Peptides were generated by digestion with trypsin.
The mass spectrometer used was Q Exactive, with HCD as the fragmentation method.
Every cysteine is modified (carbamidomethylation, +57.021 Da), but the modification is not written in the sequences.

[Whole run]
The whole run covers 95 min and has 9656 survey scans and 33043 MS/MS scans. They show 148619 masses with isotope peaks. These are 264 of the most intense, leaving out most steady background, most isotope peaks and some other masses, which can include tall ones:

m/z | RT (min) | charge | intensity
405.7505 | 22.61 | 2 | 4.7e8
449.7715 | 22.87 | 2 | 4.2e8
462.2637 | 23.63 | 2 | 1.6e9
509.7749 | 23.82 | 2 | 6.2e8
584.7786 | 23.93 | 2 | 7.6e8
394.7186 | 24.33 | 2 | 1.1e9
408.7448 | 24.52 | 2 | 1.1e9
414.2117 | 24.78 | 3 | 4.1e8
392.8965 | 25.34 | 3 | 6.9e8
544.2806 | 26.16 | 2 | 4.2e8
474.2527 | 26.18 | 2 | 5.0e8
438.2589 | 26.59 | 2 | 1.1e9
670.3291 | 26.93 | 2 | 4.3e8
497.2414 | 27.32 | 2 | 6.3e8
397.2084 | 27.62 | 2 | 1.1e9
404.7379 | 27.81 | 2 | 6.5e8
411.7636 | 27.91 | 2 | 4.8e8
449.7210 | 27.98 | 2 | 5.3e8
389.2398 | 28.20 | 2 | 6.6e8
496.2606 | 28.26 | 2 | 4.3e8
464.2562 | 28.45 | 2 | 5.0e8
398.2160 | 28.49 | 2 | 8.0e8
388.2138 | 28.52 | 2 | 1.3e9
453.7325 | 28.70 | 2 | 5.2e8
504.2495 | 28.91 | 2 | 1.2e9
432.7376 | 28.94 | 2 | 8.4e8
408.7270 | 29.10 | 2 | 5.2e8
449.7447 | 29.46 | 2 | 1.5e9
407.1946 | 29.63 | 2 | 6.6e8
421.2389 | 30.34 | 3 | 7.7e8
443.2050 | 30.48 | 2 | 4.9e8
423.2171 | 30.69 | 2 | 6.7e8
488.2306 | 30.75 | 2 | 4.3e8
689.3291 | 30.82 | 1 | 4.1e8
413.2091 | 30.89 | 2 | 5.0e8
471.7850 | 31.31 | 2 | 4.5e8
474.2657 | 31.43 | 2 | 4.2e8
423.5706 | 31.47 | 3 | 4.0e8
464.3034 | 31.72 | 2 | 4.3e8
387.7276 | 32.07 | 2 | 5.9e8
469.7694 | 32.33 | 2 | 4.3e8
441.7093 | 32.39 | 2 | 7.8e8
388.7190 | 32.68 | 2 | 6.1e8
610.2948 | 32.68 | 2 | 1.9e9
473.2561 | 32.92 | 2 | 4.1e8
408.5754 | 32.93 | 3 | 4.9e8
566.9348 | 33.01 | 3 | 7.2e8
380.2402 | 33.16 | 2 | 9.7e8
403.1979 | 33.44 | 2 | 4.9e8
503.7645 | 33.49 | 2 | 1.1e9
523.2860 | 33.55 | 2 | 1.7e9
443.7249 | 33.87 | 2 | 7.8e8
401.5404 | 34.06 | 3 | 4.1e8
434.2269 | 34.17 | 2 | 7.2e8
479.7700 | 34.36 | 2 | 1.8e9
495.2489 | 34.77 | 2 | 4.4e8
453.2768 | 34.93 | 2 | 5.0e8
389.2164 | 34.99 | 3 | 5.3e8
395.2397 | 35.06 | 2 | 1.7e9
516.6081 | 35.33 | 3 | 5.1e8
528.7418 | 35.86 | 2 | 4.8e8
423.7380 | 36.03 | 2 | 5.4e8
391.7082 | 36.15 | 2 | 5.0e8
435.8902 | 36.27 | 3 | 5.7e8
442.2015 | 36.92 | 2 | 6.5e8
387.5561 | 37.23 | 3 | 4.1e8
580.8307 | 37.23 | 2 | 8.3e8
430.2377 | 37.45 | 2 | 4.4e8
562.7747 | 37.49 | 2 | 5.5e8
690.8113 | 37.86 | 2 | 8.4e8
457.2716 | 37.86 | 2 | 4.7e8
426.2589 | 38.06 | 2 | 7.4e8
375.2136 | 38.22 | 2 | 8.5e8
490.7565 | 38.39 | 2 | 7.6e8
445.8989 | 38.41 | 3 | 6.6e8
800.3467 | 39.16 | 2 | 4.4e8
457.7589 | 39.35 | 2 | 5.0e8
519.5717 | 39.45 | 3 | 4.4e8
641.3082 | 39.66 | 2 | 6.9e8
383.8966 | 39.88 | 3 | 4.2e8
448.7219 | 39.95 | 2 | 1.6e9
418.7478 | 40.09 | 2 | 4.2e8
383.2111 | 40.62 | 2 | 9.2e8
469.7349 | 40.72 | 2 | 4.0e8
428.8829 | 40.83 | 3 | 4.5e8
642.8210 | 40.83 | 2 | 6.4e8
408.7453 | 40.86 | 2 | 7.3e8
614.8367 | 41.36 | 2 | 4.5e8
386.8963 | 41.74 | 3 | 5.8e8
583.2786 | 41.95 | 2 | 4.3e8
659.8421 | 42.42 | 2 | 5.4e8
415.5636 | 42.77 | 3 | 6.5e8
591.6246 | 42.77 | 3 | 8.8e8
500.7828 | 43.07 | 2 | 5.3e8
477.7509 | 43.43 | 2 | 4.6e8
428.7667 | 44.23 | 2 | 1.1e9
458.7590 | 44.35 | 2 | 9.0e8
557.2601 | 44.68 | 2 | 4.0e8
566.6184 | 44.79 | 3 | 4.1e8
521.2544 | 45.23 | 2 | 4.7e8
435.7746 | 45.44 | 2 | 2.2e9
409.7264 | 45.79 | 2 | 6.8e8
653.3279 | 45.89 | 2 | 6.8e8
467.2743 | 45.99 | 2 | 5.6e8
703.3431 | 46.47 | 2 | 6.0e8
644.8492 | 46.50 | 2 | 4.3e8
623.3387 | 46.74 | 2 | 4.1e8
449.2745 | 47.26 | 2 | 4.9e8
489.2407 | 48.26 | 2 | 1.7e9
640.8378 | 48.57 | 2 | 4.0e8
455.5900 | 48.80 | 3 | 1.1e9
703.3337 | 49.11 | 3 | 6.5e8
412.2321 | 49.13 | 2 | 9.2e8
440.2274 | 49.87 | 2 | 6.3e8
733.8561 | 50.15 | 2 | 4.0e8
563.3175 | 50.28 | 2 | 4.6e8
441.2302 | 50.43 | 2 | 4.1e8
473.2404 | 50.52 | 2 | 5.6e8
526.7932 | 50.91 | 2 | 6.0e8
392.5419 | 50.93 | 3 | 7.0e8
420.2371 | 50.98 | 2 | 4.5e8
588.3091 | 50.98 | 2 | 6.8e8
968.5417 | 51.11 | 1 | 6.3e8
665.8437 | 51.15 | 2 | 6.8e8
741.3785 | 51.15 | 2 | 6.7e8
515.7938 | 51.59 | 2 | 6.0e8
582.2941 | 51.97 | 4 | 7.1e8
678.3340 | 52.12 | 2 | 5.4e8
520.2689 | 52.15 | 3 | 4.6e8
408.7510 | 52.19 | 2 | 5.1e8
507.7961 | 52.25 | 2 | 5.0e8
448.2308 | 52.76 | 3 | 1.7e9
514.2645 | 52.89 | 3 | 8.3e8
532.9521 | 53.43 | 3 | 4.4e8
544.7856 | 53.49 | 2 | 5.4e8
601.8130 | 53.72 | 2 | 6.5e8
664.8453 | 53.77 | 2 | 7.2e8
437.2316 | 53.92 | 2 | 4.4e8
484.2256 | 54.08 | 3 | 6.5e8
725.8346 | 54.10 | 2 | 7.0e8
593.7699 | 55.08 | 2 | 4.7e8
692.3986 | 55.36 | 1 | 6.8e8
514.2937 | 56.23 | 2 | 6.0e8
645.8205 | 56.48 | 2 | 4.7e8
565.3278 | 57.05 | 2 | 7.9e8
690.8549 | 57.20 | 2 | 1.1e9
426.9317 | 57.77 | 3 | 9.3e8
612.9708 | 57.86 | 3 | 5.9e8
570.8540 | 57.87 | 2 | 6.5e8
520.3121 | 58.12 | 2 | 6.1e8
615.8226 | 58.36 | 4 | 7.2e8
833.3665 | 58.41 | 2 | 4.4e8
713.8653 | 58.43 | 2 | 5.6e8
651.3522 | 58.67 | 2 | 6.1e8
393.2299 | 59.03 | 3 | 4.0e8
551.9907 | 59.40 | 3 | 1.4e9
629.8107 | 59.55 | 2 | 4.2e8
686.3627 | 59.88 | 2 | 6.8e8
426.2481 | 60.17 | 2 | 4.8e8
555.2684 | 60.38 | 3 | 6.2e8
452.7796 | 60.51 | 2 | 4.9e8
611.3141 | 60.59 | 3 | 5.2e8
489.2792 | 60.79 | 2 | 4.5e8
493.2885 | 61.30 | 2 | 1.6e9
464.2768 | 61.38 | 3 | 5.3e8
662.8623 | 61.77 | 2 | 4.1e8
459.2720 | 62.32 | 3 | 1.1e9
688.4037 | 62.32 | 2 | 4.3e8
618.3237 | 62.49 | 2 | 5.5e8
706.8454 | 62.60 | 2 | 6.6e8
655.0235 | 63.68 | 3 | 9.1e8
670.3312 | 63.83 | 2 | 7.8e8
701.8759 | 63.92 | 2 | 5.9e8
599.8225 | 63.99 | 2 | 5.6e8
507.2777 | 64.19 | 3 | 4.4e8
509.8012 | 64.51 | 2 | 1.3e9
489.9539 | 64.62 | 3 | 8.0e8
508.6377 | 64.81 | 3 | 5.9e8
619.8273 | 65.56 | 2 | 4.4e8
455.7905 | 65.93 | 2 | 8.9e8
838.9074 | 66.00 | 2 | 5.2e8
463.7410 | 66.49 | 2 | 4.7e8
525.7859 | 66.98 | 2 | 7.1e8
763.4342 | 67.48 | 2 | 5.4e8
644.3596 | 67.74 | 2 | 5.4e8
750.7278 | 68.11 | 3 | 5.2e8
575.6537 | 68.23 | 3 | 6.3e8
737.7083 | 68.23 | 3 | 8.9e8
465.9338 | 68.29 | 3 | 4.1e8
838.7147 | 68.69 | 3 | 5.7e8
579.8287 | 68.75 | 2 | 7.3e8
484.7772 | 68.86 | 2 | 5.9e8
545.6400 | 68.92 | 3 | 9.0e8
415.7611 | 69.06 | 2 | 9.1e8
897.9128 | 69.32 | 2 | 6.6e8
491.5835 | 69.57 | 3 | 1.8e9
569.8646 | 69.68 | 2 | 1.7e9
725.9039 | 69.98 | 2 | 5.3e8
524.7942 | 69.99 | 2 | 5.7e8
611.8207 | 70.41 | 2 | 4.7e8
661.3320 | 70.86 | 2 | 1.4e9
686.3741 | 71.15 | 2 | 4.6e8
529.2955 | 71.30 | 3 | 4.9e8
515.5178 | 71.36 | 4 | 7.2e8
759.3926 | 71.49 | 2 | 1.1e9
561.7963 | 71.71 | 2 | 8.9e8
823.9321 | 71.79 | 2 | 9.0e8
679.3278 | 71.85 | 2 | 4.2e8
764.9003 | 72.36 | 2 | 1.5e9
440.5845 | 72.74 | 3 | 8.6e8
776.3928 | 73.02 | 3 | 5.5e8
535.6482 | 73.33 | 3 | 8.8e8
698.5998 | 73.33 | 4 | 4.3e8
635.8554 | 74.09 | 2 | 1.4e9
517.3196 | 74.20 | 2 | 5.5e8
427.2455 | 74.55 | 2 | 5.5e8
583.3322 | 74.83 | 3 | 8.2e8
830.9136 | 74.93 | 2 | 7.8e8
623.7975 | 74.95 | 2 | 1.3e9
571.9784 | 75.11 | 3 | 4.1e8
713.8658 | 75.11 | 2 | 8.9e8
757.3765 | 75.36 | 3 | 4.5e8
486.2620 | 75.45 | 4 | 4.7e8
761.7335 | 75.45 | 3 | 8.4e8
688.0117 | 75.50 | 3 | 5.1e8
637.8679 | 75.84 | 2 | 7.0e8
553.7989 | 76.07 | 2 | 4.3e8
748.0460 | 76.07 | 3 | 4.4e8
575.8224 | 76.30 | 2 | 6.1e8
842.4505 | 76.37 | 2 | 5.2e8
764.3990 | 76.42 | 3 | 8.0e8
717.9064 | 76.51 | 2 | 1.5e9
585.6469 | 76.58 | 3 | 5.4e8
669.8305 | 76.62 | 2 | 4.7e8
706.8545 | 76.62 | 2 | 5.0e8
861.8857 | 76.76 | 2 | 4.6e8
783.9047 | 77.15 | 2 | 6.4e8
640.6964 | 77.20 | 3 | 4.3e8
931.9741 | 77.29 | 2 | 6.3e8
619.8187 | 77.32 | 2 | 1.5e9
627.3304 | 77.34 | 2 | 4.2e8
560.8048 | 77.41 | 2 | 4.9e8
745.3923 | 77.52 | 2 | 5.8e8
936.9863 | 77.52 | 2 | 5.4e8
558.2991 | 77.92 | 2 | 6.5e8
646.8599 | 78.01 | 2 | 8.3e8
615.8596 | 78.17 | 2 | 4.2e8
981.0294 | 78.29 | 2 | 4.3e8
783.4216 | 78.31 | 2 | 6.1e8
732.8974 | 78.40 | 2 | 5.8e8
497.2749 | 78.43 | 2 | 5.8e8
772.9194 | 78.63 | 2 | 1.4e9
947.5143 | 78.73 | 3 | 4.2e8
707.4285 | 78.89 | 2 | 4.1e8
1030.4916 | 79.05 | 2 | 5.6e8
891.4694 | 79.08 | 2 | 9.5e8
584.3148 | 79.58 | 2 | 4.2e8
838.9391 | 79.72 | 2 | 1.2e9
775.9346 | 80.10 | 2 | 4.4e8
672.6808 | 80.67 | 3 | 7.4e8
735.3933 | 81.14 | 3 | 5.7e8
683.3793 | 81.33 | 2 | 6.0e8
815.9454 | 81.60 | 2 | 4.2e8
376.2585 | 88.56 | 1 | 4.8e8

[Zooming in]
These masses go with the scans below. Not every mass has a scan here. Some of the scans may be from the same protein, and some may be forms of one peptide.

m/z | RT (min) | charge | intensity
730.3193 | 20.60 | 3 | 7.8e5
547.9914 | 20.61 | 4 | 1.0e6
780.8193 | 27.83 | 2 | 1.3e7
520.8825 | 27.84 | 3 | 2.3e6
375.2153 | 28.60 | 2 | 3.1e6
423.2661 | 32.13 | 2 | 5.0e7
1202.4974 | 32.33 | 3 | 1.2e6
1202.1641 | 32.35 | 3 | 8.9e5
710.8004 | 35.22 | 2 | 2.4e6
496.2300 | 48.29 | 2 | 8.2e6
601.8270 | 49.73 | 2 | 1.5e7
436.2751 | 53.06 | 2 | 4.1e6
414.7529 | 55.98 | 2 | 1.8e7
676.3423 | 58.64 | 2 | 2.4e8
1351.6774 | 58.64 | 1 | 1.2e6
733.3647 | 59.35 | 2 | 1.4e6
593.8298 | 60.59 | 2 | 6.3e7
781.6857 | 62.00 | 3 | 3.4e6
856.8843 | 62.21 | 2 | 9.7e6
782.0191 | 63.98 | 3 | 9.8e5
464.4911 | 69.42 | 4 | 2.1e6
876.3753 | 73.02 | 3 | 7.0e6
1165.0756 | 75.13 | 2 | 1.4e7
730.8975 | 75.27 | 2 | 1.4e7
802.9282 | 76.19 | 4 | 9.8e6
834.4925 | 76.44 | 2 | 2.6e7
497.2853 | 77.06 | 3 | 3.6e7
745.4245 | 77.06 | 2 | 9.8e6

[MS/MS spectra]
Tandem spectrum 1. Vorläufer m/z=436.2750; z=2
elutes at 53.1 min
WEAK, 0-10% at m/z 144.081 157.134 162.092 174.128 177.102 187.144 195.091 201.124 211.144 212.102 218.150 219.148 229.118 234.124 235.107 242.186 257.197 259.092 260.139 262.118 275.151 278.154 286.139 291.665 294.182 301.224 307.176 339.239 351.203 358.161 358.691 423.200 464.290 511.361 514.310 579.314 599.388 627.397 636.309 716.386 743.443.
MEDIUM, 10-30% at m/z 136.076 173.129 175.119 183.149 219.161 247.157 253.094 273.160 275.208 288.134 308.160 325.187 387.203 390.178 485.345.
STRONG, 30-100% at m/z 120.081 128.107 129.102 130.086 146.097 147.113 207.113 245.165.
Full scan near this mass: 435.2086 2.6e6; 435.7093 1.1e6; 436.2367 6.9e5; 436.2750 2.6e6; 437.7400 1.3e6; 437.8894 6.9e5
Candidate: [Delta:H(2)C(2)]-VFNPIKK
Match probability: 85%
Ions assigned: 120.08 -> F immonium; 129.10 -> y1-H2O; 245.17 -> a2; 147.11 -> y1; 130.09 -> y1-NH3; 387.20 -> b3; 273.16 -> b2; 275.21 -> y2; 325.19 -> int. NPI; 485.35 -> y4; 599.39 -> y5; 339.24 -> int. PIK; 257.20 -> y2-H2O

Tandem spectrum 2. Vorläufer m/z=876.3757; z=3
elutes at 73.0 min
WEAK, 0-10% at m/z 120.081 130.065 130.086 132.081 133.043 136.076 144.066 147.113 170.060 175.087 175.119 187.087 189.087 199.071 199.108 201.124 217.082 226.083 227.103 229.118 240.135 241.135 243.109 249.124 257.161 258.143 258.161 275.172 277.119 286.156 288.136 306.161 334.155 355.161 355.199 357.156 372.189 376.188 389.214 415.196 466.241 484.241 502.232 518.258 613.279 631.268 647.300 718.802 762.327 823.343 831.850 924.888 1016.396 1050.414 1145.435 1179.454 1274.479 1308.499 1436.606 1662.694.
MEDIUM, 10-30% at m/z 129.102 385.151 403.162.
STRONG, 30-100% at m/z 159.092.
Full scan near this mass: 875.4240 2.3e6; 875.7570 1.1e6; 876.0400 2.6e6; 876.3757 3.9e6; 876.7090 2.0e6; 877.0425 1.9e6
Candidate: DTWVEFWPEKEECQDEENQK at M+1
Match probability: 99%
Ions assigned: 159.09 -> W immonium; 385.15 -> b3-H2O; 129.10 -> y1-H2O; 403.16 -> b3; 831.85 -> y13^2; 229.12 -> int. VE; 227.10 -> int. PE; 355.20 -> int. PEK; 389.21 -> y3; 120.08 -> F immonium; 258.16 -> int. WV-CO; 1662.69 -> y13; 217.08 -> b2; 647.30 -> y5; 189.09 -> a2; 286.16 -> int. WV; 147.11 -> y1; 199.11 -> int. PE-CO; 249.12 -> int. EF-CO; 762.33 -> y6; 376.19 -> int. VEF; 484.24 -> int. PEKE; 613.28 -> int. PEKEE; 502.23 -> b4; 306.16 -> int. FW-CO; 258.14 -> y2-NH3; 1050.41 -> y8; 518.26 -> y4; 415.20 -> int. WVE; 277.12 -> int. EF; 718.80 -> y11^2; 823.34 -> y13-NH3^2; 257.16 -> y2-H2O; 1179.45 -> y9; 1308.50 -> y10; 199.07 -> b2-H2O; 334.16 -> int. FW; 288.14 -> int. TW; 372.19 -> y3-NH3; 275.17 -> y2; 130.09 -> y1-NH3; 201.12 -> int. VE-CO; 133.04 -> C(cam) immonium; 243.11 -> int. NQ; 924.89 -> y14^2; 1436.61 -> y11; 631.27 -> b5

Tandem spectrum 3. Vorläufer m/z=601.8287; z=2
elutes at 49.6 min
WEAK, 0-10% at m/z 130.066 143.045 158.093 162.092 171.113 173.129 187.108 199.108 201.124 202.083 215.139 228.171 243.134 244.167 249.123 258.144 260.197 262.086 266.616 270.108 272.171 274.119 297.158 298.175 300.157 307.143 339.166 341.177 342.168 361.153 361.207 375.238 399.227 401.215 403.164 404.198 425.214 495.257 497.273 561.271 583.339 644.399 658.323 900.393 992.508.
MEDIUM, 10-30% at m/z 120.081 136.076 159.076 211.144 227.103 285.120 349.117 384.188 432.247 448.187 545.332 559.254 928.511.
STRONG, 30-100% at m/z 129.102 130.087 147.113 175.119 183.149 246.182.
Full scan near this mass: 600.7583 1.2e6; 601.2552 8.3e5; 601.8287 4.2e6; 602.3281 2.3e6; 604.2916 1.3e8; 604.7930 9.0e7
Candidate: PISNM[Oxidation]VIADVK
Match probability: 99%
Ions assigned: 183.15 -> a2; 129.10 -> y1-H2O; 147.11 -> y1; 246.18 -> y2; 130.09 -> y1-NH3; 211.14 -> b2; 928.51 -> y9-CH4SO; 349.12 -> int. SNM[Oxidation]; 432.25 -> y4; 448.19 -> int. SNM[Oxidation]V; 545.33 -> y5; 559.25 -> b5; 361.21 -> y3; 992.51 -> y9; 658.32 -> b6; 300.16 -> int. IAD; 361.15 -> int. NM[Oxidation]V; 298.18 -> b3; 228.17 -> y2-H2O; 644.40 -> y6; 495.26 -> b5-CH4SO; 399.23 -> int. VIAD

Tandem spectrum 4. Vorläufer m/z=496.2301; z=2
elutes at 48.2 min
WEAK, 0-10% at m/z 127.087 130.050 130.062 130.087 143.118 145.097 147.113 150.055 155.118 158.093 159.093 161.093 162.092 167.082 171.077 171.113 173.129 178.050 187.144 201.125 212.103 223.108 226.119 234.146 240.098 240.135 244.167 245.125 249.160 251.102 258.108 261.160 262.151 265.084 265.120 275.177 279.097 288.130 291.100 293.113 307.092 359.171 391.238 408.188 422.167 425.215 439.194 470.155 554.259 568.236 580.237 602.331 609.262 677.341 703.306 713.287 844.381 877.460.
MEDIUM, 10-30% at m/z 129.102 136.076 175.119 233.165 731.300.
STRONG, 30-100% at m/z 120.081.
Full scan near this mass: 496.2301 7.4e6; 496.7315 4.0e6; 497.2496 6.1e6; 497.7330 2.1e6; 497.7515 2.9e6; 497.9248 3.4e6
Candidate: unassigned

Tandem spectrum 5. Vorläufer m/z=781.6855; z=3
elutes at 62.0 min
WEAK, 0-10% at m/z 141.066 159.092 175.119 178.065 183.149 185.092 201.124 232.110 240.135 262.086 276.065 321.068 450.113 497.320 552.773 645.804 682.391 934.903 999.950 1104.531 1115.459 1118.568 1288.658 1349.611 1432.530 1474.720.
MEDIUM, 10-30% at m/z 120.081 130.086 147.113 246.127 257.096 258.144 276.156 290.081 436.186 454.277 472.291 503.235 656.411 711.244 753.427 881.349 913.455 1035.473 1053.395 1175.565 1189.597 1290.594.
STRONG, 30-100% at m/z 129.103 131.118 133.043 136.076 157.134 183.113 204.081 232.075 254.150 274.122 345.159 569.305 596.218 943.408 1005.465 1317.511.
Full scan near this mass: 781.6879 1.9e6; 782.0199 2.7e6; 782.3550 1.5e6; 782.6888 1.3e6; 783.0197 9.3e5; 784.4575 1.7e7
Candidate: ICALPSLRDTYGDVADCCEK
Match probability: 98%
Ions assigned: 345.16 -> b3; 274.12 -> b2; 596.22 -> y4; 943.41 -> y16^2; 569.31 -> int. PSLRD; 129.10 -> y1-H2O; 183.11 -> int. SL-H2O; 232.08 -> int. CA; 1317.51 -> y11; 133.04 -> C(cam) immonium; 204.08 -> int. CA-CO; 136.08 -> Y immonium; 436.19 -> y3; 147.11 -> y1; 711.24 -> y5; 130.09 -> y1-NH3; 881.35 -> y7; 246.13 -> a2; 258.14 -> y2-H2O; 454.28 -> int. PSLR; 276.16 -> y2; 290.08 -> int. CE; 1035.47 -> y18^2; 1053.40 -> y9; 999.95 -> y17^2; 185.09 -> int. PS; 321.07 -> int. CC; 201.12 -> int. SL; 276.07 -> int. DC; 934.90 -> y16-NH3^2; 450.11 -> int. CCE; 1432.53 -> y12; 262.09 -> int. CE-CO

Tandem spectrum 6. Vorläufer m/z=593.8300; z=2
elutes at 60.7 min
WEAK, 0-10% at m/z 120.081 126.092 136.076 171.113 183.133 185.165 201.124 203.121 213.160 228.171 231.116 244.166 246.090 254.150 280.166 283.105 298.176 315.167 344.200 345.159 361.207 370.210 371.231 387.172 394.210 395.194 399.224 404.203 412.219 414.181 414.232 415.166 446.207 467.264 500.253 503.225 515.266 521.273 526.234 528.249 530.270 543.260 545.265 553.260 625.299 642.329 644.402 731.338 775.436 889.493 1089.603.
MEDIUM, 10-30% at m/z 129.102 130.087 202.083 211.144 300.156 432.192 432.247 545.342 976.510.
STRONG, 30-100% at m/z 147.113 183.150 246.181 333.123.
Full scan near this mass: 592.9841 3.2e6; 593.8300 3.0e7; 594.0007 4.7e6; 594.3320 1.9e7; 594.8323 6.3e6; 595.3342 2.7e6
Compared with scan 3, this peptide measures about 16.00 Da lighter. Recurring here: that scan's b2, b3, y1, y2, y3, y4 and y6. Shifted by that mass: that scan's b5 to 543.26, b6 to 642.33, y9 to 976.51.
Candidate: PISNMVIADVK
Match probability: 99%
Ions assigned: 183.15 -> a2; 246.18 -> y2; 333.12 -> int. SNM; 147.11 -> y1; 129.10 -> y1-H2O; 202.08 -> int. SN; 432.19 -> int. SNMV; 211.14 -> b2; 130.09 -> y1-NH3; 432.25 -> y4; 976.51 -> y9; 300.16 -> int. IAD; 298.18 -> b3; 345.16 -> int. NMV; 412.22 -> b4; 361.21 -> y3; 246.09 -> int. NM; 543.26 -> b5; 399.22 -> int. VIAD; 644.40 -> y6; 228.17 -> y2-H2O; 446.21 -> int. ISNM; 642.33 -> b6; 231.12 -> int. MV; 213.16 -> int. VI; 315.17 -> int. ISN; 280.17 -> b3-H2O; 394.21 -> b4-H2O; 203.12 -> int. MV-CO; 185.17 -> int. VI-CO; 775.44 -> y7; 395.19 -> b4-NH3; 201.12 -> int. IS; 526.23 -> b5-NH3; 1089.60 -> y10; 625.30 -> b6-NH3; 344.20 -> int. MVI; 515.27 -> a5; 414.23 -> y4-H2O; 889.49 -> y8

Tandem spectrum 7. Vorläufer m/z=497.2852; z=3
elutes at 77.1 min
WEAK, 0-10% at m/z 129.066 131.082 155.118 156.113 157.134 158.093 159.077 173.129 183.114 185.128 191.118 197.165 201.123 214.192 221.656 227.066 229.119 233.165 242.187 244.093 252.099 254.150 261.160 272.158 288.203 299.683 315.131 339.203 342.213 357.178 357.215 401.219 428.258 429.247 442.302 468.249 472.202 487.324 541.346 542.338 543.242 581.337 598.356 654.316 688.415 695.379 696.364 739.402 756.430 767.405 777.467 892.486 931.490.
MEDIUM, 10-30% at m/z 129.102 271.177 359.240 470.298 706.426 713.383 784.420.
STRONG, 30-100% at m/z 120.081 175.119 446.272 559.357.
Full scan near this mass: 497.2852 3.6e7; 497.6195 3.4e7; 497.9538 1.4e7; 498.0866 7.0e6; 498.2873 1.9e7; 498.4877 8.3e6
Candidate: KLDIQDAFLSAIR
Match probability: 99%
Ions assigned: 120.08 -> F immonium; 446.27 -> y4; 559.36 -> y5; 175.12 -> y1; 706.43 -> y6; 713.38 -> b6; 359.24 -> y3; 271.18 -> y2-NH3; 784.42 -> b7; 470.30 -> b4; 357.22 -> b3; 233.17 -> int. FL-CO; 158.09 -> y1-NH3; 288.20 -> y2; 244.09 -> int. QD; 598.36 -> b5; 442.30 -> a4; 201.12 -> int. LS; 159.08 -> int. SA; 315.13 -> int. QDA; 541.35 -> y5-H2O; 157.13 -> int. AI-CO; 931.49 -> b8; 342.21 -> y3-NH3; 339.20 -> b3-H2O; 429.25 -> y4-NH3; 428.26 -> y4-H2O; 185.13 -> int. AI; 892.49 -> y8; 472.20 -> int. DIQD; 242.19 -> b2; 183.11 -> int. LS-H2O; 756.43 -> a7; 229.12 -> int. LD; 777.47 -> y7; 261.16 -> int. FL; 299.68 -> b5^2; 214.19 -> a2; 688.42 -> y6-H2O; 131.08 -> int. SA-CO; 695.38 -> b6-H2O; 357.18 -> int. DIQ; 173.13 -> int. LS-CO

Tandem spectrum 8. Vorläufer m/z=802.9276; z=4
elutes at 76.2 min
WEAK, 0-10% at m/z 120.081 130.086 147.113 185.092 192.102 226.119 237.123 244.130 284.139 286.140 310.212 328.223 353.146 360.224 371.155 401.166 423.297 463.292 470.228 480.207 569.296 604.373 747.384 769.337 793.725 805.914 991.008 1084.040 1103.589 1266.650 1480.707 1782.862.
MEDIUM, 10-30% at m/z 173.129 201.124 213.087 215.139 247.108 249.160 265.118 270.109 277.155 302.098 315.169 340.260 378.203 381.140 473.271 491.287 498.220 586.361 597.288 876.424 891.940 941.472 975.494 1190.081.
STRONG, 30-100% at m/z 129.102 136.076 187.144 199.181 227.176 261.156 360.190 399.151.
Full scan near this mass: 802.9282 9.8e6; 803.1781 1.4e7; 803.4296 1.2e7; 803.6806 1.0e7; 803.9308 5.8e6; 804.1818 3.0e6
Candidate: LLIYTILPDGEVVGDSEKYKVENCLVNK
Match probability: 99%
Ions assigned: 227.18 -> b2; 199.18 -> a2; 360.19 -> int. IYT-H2O; 399.15 -> int. PDGE; 129.10 -> y1-H2O; 187.14 -> int. TI-CO; 136.08 -> Y immonium; 261.16 -> y2; 215.14 -> int. TI; 498.22 -> int. PDGEV; 247.11 -> int. YT-H2O; 213.09 -> int. PD; 249.16 -> int. IY-CO; 378.20 -> int. IYT; 265.12 -> int. YT; 340.26 -> b3; 277.16 -> int. IY; 270.11 -> int. PDG; 1190.08 -> y21^2; 941.47 -> y16^2; 491.29 -> int. LIYT; 891.94 -> y15^2; 876.42 -> y7; 302.10 -> int. DGE; 586.36 -> b5-H2O; 975.49 -> y8; 597.29 -> int. PDGEVV; 286.14 -> int. GEV; 185.09 -> int. PD-CO; 147.11 -> y1; 237.12 -> int. YT-CO; 1084.04 -> y19^2; 328.22 -> int. TIL; 1103.59 -> y9; 1266.65 -> y10; 747.38 -> y6; 991.01 -> y17^2; 244.13 -> y2-NH3; 310.21 -> int. TIL-H2O; 401.17 -> int. DGEV; 1782.86 -> y15; 360.22 -> y3; 793.73 -> y21^3; 130.09 -> y1-NH3; 805.91 -> y13^2; 604.37 -> b5

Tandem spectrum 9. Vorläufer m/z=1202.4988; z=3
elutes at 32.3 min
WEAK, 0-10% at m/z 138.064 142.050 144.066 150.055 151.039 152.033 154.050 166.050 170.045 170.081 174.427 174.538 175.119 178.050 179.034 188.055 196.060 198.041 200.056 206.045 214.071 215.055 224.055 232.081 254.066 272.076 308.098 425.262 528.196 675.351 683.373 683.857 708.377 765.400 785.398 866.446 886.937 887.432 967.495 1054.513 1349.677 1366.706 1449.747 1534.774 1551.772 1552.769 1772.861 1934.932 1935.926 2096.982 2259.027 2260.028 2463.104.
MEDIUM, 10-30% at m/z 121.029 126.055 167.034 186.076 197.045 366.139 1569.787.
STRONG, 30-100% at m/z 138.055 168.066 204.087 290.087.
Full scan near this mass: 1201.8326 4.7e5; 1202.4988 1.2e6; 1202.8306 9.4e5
Candidate: VVN[Glycan:HexNAc4Hex5NeuGc2]STTGPGEHLR at M+2
Match probability: 90%
Ions assigned: 138.06 -> HexNAc fragment oxonium; 204.09 -> HexNAc oxonium; 290.09 -> NeuGc-H2O oxonium; 168.07 -> HexNAc-2H2O oxonium; 366.14 -> HexHexNAc oxonium; 1569.79 -> Y1; 186.08 -> HexNAc-H2O oxonium; 308.10 -> NeuGc oxonium; 144.07 -> HexNAc fragment oxonium; 2096.98 -> Y4; 2260.03 -> Y5 iso1; 1366.71 -> Y0; 785.40 -> Y1^2; 1935.93 -> Y3 iso1; 765.40 -> y7; 1772.86 -> Y2; 1934.93 -> Y3; 425.26 -> y3; 2259.03 -> Y5; 683.86 -> Y0^2; 708.38 -> y6; 866.45 -> y8; 887.43 -> Y2^2 iso1; 528.20 -> Hex2HexNAc oxonium; 967.50 -> y9; 175.12 -> y1; 886.94 -> Y2^2

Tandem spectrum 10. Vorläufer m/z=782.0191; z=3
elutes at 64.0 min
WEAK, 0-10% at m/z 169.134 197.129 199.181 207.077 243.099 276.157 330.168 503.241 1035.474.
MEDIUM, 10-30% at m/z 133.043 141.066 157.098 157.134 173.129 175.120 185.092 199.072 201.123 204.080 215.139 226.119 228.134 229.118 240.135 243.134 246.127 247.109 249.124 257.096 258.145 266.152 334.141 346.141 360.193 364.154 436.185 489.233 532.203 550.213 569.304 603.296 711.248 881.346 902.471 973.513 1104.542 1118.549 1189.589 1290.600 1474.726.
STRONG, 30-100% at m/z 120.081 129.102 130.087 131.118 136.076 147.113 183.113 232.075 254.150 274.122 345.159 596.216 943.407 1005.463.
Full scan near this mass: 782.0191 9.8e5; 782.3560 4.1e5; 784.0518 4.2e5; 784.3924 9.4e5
Candidate: ICALPSLRDTYGDVADCCEK at M+1
Match probability: 90%
Ions assigned: 129.10 -> y1-H2O; 345.16 -> b3; 274.12 -> b2; 136.08 -> Y immonium; 147.11 -> y1; 596.22 -> y4; 943.41 -> y16^2; 130.09 -> y1-NH3; 133.04 -> C(cam) immonium; 258.15 -> y2-H2O; 436.19 -> y3; 246.13 -> a2; 711.25 -> y5; 881.35 -> y7; 569.30 -> int. PSLRD; 276.16 -> y2; 1035.47 -> y18^2

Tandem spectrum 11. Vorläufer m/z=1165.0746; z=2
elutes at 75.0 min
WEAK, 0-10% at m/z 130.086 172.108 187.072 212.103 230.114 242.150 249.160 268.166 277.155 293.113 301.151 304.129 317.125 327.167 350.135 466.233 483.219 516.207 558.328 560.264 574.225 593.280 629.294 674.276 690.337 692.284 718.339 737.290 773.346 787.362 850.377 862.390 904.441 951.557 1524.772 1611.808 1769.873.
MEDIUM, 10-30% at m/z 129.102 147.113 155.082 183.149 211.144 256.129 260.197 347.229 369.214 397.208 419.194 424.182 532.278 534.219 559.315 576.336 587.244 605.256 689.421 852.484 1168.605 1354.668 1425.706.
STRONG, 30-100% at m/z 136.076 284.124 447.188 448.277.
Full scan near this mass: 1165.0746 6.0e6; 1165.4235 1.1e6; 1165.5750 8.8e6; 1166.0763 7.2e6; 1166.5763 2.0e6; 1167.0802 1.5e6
Candidate: LPGEYSASVAGEGCVYLQTSLK
Match probability: 99%
Ions assigned: 284.12 -> int. PGE; 447.19 -> int. PGEY; 136.08 -> Y immonium; 448.28 -> y4; 689.42 -> y6; 576.34 -> y5; 397.21 -> b4; 155.08 -> int. PG; 852.48 -> y7; 1425.71 -> y13; 183.15 -> a2; 347.23 -> y3; 147.11 -> y1; 1354.67 -> y12; 369.21 -> a4; 534.22 -> int. PGEYS; 211.14 -> b2; 605.26 -> int. PGEYSA; 1168.61 -> y10; 129.10 -> y1-H2O; 260.20 -> y2; 268.17 -> b3; 558.33 -> y5-H2O; 130.09 -> y1-NH3; 1611.81 -> y15; 350.14 -> int. GEY; 787.36 -> b8-H2O; 242.15 -> int. LQ; 187.07 -> int. GE; 230.11 -> int. QT; 1524.77 -> y14; 951.56 -> y8; 629.29 -> b6-H2O; 212.10 -> int. QT-H2O; 1769.87 -> y17; 293.11 -> int. EY; 718.34 -> b7; 904.44 -> b9; 277.16 -> int. YL; 249.16 -> int. YL-CO

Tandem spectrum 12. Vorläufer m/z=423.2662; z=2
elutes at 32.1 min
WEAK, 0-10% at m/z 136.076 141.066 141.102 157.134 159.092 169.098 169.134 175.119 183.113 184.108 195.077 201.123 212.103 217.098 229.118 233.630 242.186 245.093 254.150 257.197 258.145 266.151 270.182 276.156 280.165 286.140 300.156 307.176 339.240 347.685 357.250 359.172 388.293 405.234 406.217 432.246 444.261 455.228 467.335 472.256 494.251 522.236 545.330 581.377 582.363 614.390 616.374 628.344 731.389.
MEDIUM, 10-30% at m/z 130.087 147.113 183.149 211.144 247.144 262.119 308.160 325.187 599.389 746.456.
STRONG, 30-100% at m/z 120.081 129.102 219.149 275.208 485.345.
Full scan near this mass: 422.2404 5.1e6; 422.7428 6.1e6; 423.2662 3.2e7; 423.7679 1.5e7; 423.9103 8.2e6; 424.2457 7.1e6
Compared with scan 1, the neutral mass is about 26.02 Da lighter. Recurring here: scan 1's y1, y2, y4 and y5. Moved by the same mass: that scan's b2 to 247.14.
Candidate: VFNPIKK
Match probability: 99%
Ions assigned: 120.08 -> F immonium; 129.10 -> y1-H2O; 219.15 -> a2; 485.35 -> y4; 275.21 -> y2; 262.12 -> int. FN; 183.15 -> int. PI-CO; 147.11 -> y1; 325.19 -> int. NPI; 130.09 -> y1-NH3; 599.39 -> y5; 247.14 -> b2; 211.14 -> int. PI; 746.46 -> y6; 339.24 -> int. PIK; 257.20 -> y2-H2O; 212.10 -> int. NP; 359.17 -> int. FNP; 582.36 -> y5-NH3; 242.19 -> int. IK; 388.29 -> y3; 184.11 -> int. NP-CO; 472.26 -> int. FNPI; 467.34 -> y4-H2O

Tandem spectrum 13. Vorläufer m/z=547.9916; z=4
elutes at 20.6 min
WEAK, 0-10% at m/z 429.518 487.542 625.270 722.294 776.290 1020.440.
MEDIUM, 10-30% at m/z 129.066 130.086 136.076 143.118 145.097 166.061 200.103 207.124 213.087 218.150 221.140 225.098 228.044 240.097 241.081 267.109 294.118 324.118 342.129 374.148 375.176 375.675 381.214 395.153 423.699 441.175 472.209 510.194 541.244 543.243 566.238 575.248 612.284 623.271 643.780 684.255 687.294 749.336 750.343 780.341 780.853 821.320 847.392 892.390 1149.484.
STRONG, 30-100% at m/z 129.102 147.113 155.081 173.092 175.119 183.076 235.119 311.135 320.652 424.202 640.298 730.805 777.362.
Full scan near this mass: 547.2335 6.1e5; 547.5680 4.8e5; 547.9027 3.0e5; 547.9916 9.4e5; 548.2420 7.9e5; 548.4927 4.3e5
Candidate: EAQETAVSSHEQDHPACHR
Match probability: 99%
Ions assigned: 640.30 -> y5; 173.09 -> a2; 730.81 -> y12^2; 777.36 -> y6; 175.12 -> y1; 235.12 -> int. HP; 320.65 -> y5^2; 311.14 -> b3-H2O; 183.08 -> b2-H2O; 543.24 -> y4; 643.78 -> y10^2; 472.21 -> y3; 780.34 -> y13^2; 510.19 -> int. HEQD; 687.29 -> y11^2; 575.25 -> y9^2; 207.12 -> int. HP-CO; 200.10 -> int. AQ; 892.39 -> y7; 441.18 -> int. SSHE; 566.24 -> y9-H2O^2; 1149.48 -> y9; 623.27 -> y5-NH3; 225.10 -> int. SH; 267.11 -> int. HE; 429.52 -> y10^3; 487.54 -> y12^3; 722.29 -> y12-NH3^2; 1020.44 -> y8

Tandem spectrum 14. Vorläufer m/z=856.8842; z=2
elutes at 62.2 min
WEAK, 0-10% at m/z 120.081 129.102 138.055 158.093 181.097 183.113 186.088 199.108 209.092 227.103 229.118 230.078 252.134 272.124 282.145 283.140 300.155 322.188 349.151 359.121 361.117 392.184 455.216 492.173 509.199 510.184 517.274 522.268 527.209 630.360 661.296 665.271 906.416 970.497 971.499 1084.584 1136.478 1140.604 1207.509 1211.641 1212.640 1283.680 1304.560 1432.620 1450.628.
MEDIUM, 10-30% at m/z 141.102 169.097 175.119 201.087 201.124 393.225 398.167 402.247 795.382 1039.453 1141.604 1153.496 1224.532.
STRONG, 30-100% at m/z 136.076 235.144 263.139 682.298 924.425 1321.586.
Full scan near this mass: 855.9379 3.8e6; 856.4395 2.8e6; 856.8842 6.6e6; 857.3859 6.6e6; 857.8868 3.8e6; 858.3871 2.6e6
Candidate: YVEPANDEICEAFR
Match probability: 99%
Ions assigned: 235.14 -> a2; 136.08 -> Y immonium; 1321.59 -> y11; 263.14 -> b2; 682.30 -> y5; 924.43 -> y7; 1153.50 -> y9; 795.38 -> y6; 1224.53 -> y10; 175.12 -> y1; 1039.45 -> y8; 393.23 -> y3; 141.10 -> int. PA-CO; 169.10 -> int. PA; 201.09 -> int. EA; 201.12 -> int. VE-CO; 398.17 -> int. PAND; 283.14 -> int. PAN; 229.12 -> int. VE; 522.27 -> y4; 1450.63 -> y12; 661.30 -> y11^2; 322.19 -> y2; 527.21 -> int. PANDE; 1136.48 -> y9-NH3; 1432.62 -> y12-H2O; 906.42 -> y7-H2O; 209.09 -> int. EP-H2O; 227.10 -> int. EP; 158.09 -> y1-NH3; 120.08 -> F immonium; 1304.56 -> y11-NH3; 361.12 -> int. CEA; 392.18 -> b3; 359.12 -> int. NDE; 199.11 -> int. EP-CO; 665.27 -> y5-NH3; 1207.51 -> y10-NH3; 186.09 -> int. AN; 230.08 -> int. ND

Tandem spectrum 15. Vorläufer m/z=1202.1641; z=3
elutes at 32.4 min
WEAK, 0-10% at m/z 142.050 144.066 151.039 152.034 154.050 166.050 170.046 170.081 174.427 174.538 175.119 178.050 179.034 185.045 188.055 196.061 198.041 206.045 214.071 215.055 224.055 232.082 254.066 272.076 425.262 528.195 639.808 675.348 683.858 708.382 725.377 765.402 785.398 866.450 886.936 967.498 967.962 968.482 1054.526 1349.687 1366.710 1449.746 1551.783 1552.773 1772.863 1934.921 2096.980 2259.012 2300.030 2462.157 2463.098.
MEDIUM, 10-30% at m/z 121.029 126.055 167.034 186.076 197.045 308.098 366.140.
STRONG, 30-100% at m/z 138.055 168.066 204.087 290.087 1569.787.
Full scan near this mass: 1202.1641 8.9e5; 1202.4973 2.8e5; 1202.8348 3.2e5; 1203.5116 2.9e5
Candidate: VVN[Glycan:HexNAc4Hex5NeuGc2]STTGPGEHLR at M+1
Match probability: 90%
Ions assigned: 138.06 -> HexNAc fragment oxonium; 204.09 -> HexNAc oxonium; 290.09 -> NeuGc-H2O oxonium; 168.07 -> HexNAc-2H2O oxonium; 1569.79 -> Y1; 186.08 -> HexNAc-H2O oxonium; 366.14 -> HexHexNAc oxonium; 308.10 -> NeuGc oxonium; 2096.98 -> Y4; 144.07 -> HexNAc fragment oxonium; 1366.71 -> Y0; 2259.01 -> Y5; 785.40 -> Y1^2; 1934.92 -> Y3; 1772.86 -> Y2; 765.40 -> y7; 425.26 -> y3; 683.86 -> Y0^2; 886.94 -> Y2^2; 866.45 -> y8; 1054.53 -> y10; 528.20 -> Hex2HexNAc oxonium; 708.38 -> y6; 967.50 -> y9; 175.12 -> y1; 967.96 -> Y3^2

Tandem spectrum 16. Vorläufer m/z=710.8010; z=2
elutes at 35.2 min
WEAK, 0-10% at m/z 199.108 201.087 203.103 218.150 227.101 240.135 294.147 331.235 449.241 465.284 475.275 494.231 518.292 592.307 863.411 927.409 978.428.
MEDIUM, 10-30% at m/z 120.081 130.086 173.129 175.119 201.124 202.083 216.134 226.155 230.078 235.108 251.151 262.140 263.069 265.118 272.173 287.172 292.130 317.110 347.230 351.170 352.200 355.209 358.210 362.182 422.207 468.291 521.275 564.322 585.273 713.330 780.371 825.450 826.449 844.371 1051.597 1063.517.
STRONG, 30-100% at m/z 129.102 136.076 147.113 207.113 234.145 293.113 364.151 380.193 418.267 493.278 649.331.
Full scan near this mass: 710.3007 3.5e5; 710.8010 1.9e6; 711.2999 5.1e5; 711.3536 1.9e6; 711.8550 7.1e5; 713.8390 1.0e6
Candidate: LSNDM[Oxidation]MGAYAGM[Oxidation]K
Match probability: 95%
Ions assigned: 129.10 -> y1-H2O; 147.11 -> y1; 649.33 -> y7-CH4SO; 136.08 -> Y immonium; 130.09 -> y1-NH3; 358.21 -> y4-CH4SO; 351.17 -> y3; 780.37 -> y8-CH4SO; 713.33 -> y7; 287.17 -> a3; 201.12 -> b2; 521.28 -> y5-CH4SO; 173.13 -> a2; 422.21 -> y4; 585.27 -> y5; 844.37 -> y8; 294.15 -> y2; 592.31 -> y6-CH4SO; 927.41 -> y9-CH4SO

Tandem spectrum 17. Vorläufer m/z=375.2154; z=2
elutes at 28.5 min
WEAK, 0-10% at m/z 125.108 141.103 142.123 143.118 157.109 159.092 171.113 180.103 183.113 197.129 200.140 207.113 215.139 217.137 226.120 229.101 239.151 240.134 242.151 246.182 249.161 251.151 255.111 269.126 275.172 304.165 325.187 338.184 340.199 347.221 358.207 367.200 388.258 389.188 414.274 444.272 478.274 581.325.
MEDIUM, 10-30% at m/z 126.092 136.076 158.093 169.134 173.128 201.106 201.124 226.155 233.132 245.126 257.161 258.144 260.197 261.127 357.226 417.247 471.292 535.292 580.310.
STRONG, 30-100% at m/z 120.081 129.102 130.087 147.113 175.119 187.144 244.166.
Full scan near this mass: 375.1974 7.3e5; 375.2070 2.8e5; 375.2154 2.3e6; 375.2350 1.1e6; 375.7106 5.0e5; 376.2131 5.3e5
Candidate: TLM[Oxidation]GALK
Match probability: 95%
Ions assigned: 129.10 -> y1-H2O; 187.14 -> a2; 147.11 -> y1; 130.09 -> y1-NH3; 260.20 -> y2; 471.29 -> y5-CH4SO; 535.29 -> y5; 215.14 -> b2; 197.13 -> b2-H2O; 389.19 -> int. LM[Oxidation]GA; 388.26 -> y4; 242.15 -> int. GAL

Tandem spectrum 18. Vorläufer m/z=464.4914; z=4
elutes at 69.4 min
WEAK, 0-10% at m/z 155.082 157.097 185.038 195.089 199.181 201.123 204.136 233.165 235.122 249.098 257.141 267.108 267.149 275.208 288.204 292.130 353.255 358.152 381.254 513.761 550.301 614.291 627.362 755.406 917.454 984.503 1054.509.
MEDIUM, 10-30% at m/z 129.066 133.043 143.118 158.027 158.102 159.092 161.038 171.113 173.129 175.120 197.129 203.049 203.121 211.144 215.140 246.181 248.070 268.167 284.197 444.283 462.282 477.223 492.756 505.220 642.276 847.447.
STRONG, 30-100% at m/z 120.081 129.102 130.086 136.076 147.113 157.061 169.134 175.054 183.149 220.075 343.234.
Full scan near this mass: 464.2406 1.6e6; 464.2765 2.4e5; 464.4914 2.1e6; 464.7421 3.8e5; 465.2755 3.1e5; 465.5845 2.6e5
Candidate: CSPLGLIEHGYFHPVK at M+1
Match probability: 99%
Ions assigned: 120.08 -> F immonium; 129.10 -> y1-H2O; 220.08 -> a2; 343.23 -> y3; 147.11 -> y1; 136.08 -> Y immonium; 130.09 -> y1-NH3; 133.04 -> a1; 847.45 -> y7; 246.18 -> y2; 505.22 -> int. HGYF; 248.07 -> b2; 268.17 -> int. PLG; 492.76 -> y8^2; 284.20 -> int. LGL; 462.28 -> y4-H2O; 984.50 -> y8; 614.29 -> b11^2; 627.36 -> y5; 358.15 -> int. HGY

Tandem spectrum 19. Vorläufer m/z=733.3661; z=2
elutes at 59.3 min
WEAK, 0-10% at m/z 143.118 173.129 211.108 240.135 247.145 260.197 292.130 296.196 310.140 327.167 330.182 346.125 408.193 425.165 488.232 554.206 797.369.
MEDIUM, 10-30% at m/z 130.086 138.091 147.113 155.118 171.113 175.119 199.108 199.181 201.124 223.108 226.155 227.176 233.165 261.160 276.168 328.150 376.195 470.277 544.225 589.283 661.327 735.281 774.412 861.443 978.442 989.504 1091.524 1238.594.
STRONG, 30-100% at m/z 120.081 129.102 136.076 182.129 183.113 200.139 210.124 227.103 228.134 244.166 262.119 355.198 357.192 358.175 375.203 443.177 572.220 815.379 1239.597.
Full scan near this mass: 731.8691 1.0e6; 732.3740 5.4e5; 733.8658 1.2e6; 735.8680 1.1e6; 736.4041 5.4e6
Candidate: QVFLYPETDEPK
Match probability: 99%
Ions assigned: 200.14 -> a2; 120.08 -> F immonium; 815.38 -> y7; 244.17 -> y2; 375.20 -> b3; 129.10 -> y1-H2O; 228.13 -> b2; 136.08 -> Y immonium; 572.22 -> int. PETDE; 355.20 -> y3-H2O; 443.18 -> int. PETD; 210.12 -> b2-H2O; 358.18 -> b3-NH3; 357.19 -> b3-H2O; 227.10 -> int. PE; 978.44 -> y8; 147.11 -> y1; 589.28 -> y5; 328.15 -> int. PET; 470.28 -> b4-H2O; 261.16 -> int. FL; 226.16 -> y2-H2O; 233.17 -> int. FL-CO; 1238.59 -> y10; 130.09 -> y1-NH3; 199.11 -> int. PE-CO; 1091.52 -> y9; 797.37 -> y7-H2O; 346.13 -> int. ETD; 211.11 -> b2-NH3; 310.14 -> int. PET-H2O; 408.19 -> y7^2; 488.23 -> y4; 247.15 -> int. VF

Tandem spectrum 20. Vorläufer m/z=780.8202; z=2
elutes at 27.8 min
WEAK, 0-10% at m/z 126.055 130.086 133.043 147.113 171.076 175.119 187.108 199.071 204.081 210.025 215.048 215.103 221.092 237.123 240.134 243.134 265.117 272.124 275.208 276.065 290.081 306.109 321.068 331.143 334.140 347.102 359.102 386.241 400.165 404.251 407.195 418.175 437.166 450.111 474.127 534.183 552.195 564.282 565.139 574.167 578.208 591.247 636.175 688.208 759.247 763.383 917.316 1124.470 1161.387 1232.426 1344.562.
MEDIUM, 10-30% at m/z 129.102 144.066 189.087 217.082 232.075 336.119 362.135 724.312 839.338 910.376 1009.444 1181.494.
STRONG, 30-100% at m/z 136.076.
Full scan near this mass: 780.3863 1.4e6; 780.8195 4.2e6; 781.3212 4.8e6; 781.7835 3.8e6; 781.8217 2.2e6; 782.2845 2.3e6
Candidate: DTYGDVADCCEKK
Match probability: 99%
Ions assigned: 136.08 -> Y immonium; 336.12 -> int. YGD; 910.38 -> y7; 189.09 -> a2; 724.31 -> y5; 1181.49 -> y10; 217.08 -> b2; 839.34 -> y6; 129.10 -> y1-H2O; 1009.44 -> y8; 362.14 -> b3-H2O; 275.21 -> y2; 237.12 -> int. TY-CO; 199.07 -> b2-H2O; 564.28 -> y4; 147.11 -> y1; 1124.47 -> y9; 221.09 -> int. YG; 290.08 -> int. CE; 450.11 -> int. CCE; 347.10 -> int. ADC; 187.11 -> int. DV-CO; 133.04 -> C(cam) immonium; 321.07 -> int. CC; 130.09 -> y1-NH3; 1344.56 -> y11; 437.17 -> b4; 272.12 -> int. GDV; 386.24 -> y3-H2O; 418.18 -> int. CEK; 534.18 -> b5-H2O; 404.25 -> y3; 552.20 -> b5; 276.07 -> int. DC; 265.12 -> int. TY; 578.21 -> int. CCEK; 565.14 -> int. DCCE; 591.25 -> y10^2; 215.10 -> int. DV; 400.17 -> int. CEK-H2O

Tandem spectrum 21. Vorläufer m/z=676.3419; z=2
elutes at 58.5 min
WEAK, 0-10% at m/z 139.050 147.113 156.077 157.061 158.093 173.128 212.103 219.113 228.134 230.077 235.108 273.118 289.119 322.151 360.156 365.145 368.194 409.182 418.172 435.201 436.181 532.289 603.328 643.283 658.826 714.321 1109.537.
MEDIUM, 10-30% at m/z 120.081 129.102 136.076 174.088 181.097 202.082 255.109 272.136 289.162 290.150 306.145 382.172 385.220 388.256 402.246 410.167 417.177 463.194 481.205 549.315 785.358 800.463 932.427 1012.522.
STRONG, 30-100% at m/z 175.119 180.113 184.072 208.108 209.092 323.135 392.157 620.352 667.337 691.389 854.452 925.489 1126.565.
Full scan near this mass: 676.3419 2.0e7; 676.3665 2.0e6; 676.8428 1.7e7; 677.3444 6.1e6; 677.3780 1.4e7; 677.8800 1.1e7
Candidate: QPNSAYAAFLNR
Match probability: 99%
Ions assigned: 208.11 -> b2-H2O; 854.45 -> y7; 691.39 -> y6; 1126.57 -> y10; 667.34 -> precursor-H2O^2; 175.12 -> y1; 620.35 -> y5; 184.07 -> int. NS-H2O; 925.49 -> y8; 323.14 -> b3-NH3; 209.09 -> b2-NH3; 549.32 -> y4; 1012.52 -> y9; 272.14 -> y2-NH3; 120.08 -> F immonium; 410.17 -> b4-NH3; 174.09 -> int. NS-CO; 402.25 -> y3; 136.08 -> Y immonium; 785.36 -> b8-H2O; 202.08 -> int. NS; 289.16 -> y2; 255.11 -> int. NSA-H2O; 306.15 -> int. AYA; 932.43 -> b9-H2O; 481.21 -> b5-NH3; 290.15 -> int. AAF; 385.22 -> y3-NH3; 158.09 -> y1-NH3; 1109.54 -> y10-NH3; 322.15 -> b3-H2O; 212.10 -> int. PN; 235.11 -> int. AY; 714.32 -> b7-H2O; 436.18 -> int. NSAY; 532.29 -> y4-NH3; 409.18 -> b4-H2O; 273.12 -> int. NSA; 228.13 -> int. LN; 219.11 -> int. AF; 603.33 -> y5-NH3; 643.28 -> b6-H2O

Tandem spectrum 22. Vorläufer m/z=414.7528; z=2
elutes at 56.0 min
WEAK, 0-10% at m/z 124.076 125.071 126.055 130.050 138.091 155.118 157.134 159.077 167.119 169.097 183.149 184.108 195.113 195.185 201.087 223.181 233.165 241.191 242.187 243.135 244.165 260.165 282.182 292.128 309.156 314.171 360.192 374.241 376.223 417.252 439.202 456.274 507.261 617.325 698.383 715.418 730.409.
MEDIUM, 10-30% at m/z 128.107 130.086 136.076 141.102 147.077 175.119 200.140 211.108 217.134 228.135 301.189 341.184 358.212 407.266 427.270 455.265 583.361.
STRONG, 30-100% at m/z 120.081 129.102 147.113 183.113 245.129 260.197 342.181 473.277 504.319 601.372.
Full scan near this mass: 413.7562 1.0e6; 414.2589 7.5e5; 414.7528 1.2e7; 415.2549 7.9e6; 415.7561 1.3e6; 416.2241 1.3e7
Candidate: INPPFLK
Match probability: 99%
Ions assigned: 601.37 -> y5; 504.32 -> y4; 245.13 -> int. PF; 120.08 -> F immonium; 129.10 -> y1-H2O; 342.18 -> int. PPF; 260.20 -> y2; 147.11 -> y1; 455.27 -> int. PPFL; 211.11 -> b2-NH3; 130.09 -> y1-NH3; 228.14 -> b2; 217.13 -> int. PF-CO; 358.21 -> y6^2; 407.27 -> y3; 200.14 -> a2; 301.19 -> y5^2; 195.11 -> int. PP; 242.19 -> y2-H2O; 167.12 -> int. PP-CO; 715.42 -> y6; 698.38 -> y6-NH3; 309.16 -> int. NPP

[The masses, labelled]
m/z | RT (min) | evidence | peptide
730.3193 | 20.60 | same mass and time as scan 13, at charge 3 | EAQETAVSSHEQDHPACHR
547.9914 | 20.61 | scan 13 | EAQETAVSSHEQDHPACHR
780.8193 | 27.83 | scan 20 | DTYGDVADCCEKK
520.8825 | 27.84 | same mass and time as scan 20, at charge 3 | DTYGDVADCCEKK
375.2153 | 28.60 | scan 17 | TLM[Oxidation]GALK
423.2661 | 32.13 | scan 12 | VFNPIKK
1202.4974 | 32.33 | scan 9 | VVN[Glycan:HexNAc4Hex5NeuGc2]STTGPGEHLR at M+2
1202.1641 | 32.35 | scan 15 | VVN[Glycan:HexNAc4Hex5NeuGc2]STTGPGEHLR at M+1
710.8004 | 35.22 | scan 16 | LSNDM[Oxidation]MGAYAGM[Oxidation]K
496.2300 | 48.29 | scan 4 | unlabelled
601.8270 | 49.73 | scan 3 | PISNM[Oxidation]VIADVK
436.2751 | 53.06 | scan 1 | [Delta:H(2)C(2)]-VFNPIKK
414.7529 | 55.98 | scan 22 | INPPFLK
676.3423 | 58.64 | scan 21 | QPNSAYAAFLNR
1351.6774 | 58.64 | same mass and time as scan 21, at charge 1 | QPNSAYAAFLNR
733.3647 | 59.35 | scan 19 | QVFLYPETDEPK
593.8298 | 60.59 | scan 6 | PISNMVIADVK
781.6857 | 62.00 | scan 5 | ICALPSLRDTYGDVADCCEK
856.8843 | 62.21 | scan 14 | YVEPANDEICEAFR
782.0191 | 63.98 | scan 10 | ICALPSLRDTYGDVADCCEK at M+1
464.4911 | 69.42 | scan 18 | CSPLGLIEHGYFHPVK at M+1
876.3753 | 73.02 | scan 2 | DTWVEFWPEKEECQDEENQK at M+1
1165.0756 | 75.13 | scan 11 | LPGEYSASVAGEGCVYLQTSLK
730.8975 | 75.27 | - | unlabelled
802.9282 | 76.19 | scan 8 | LLIYTILPDGEVVGDSEKYKVENCLVNK
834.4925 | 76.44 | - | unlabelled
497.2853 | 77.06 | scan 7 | KLDIQDAFLSAIR
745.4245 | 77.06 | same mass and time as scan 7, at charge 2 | KLDIQDAFLSAIR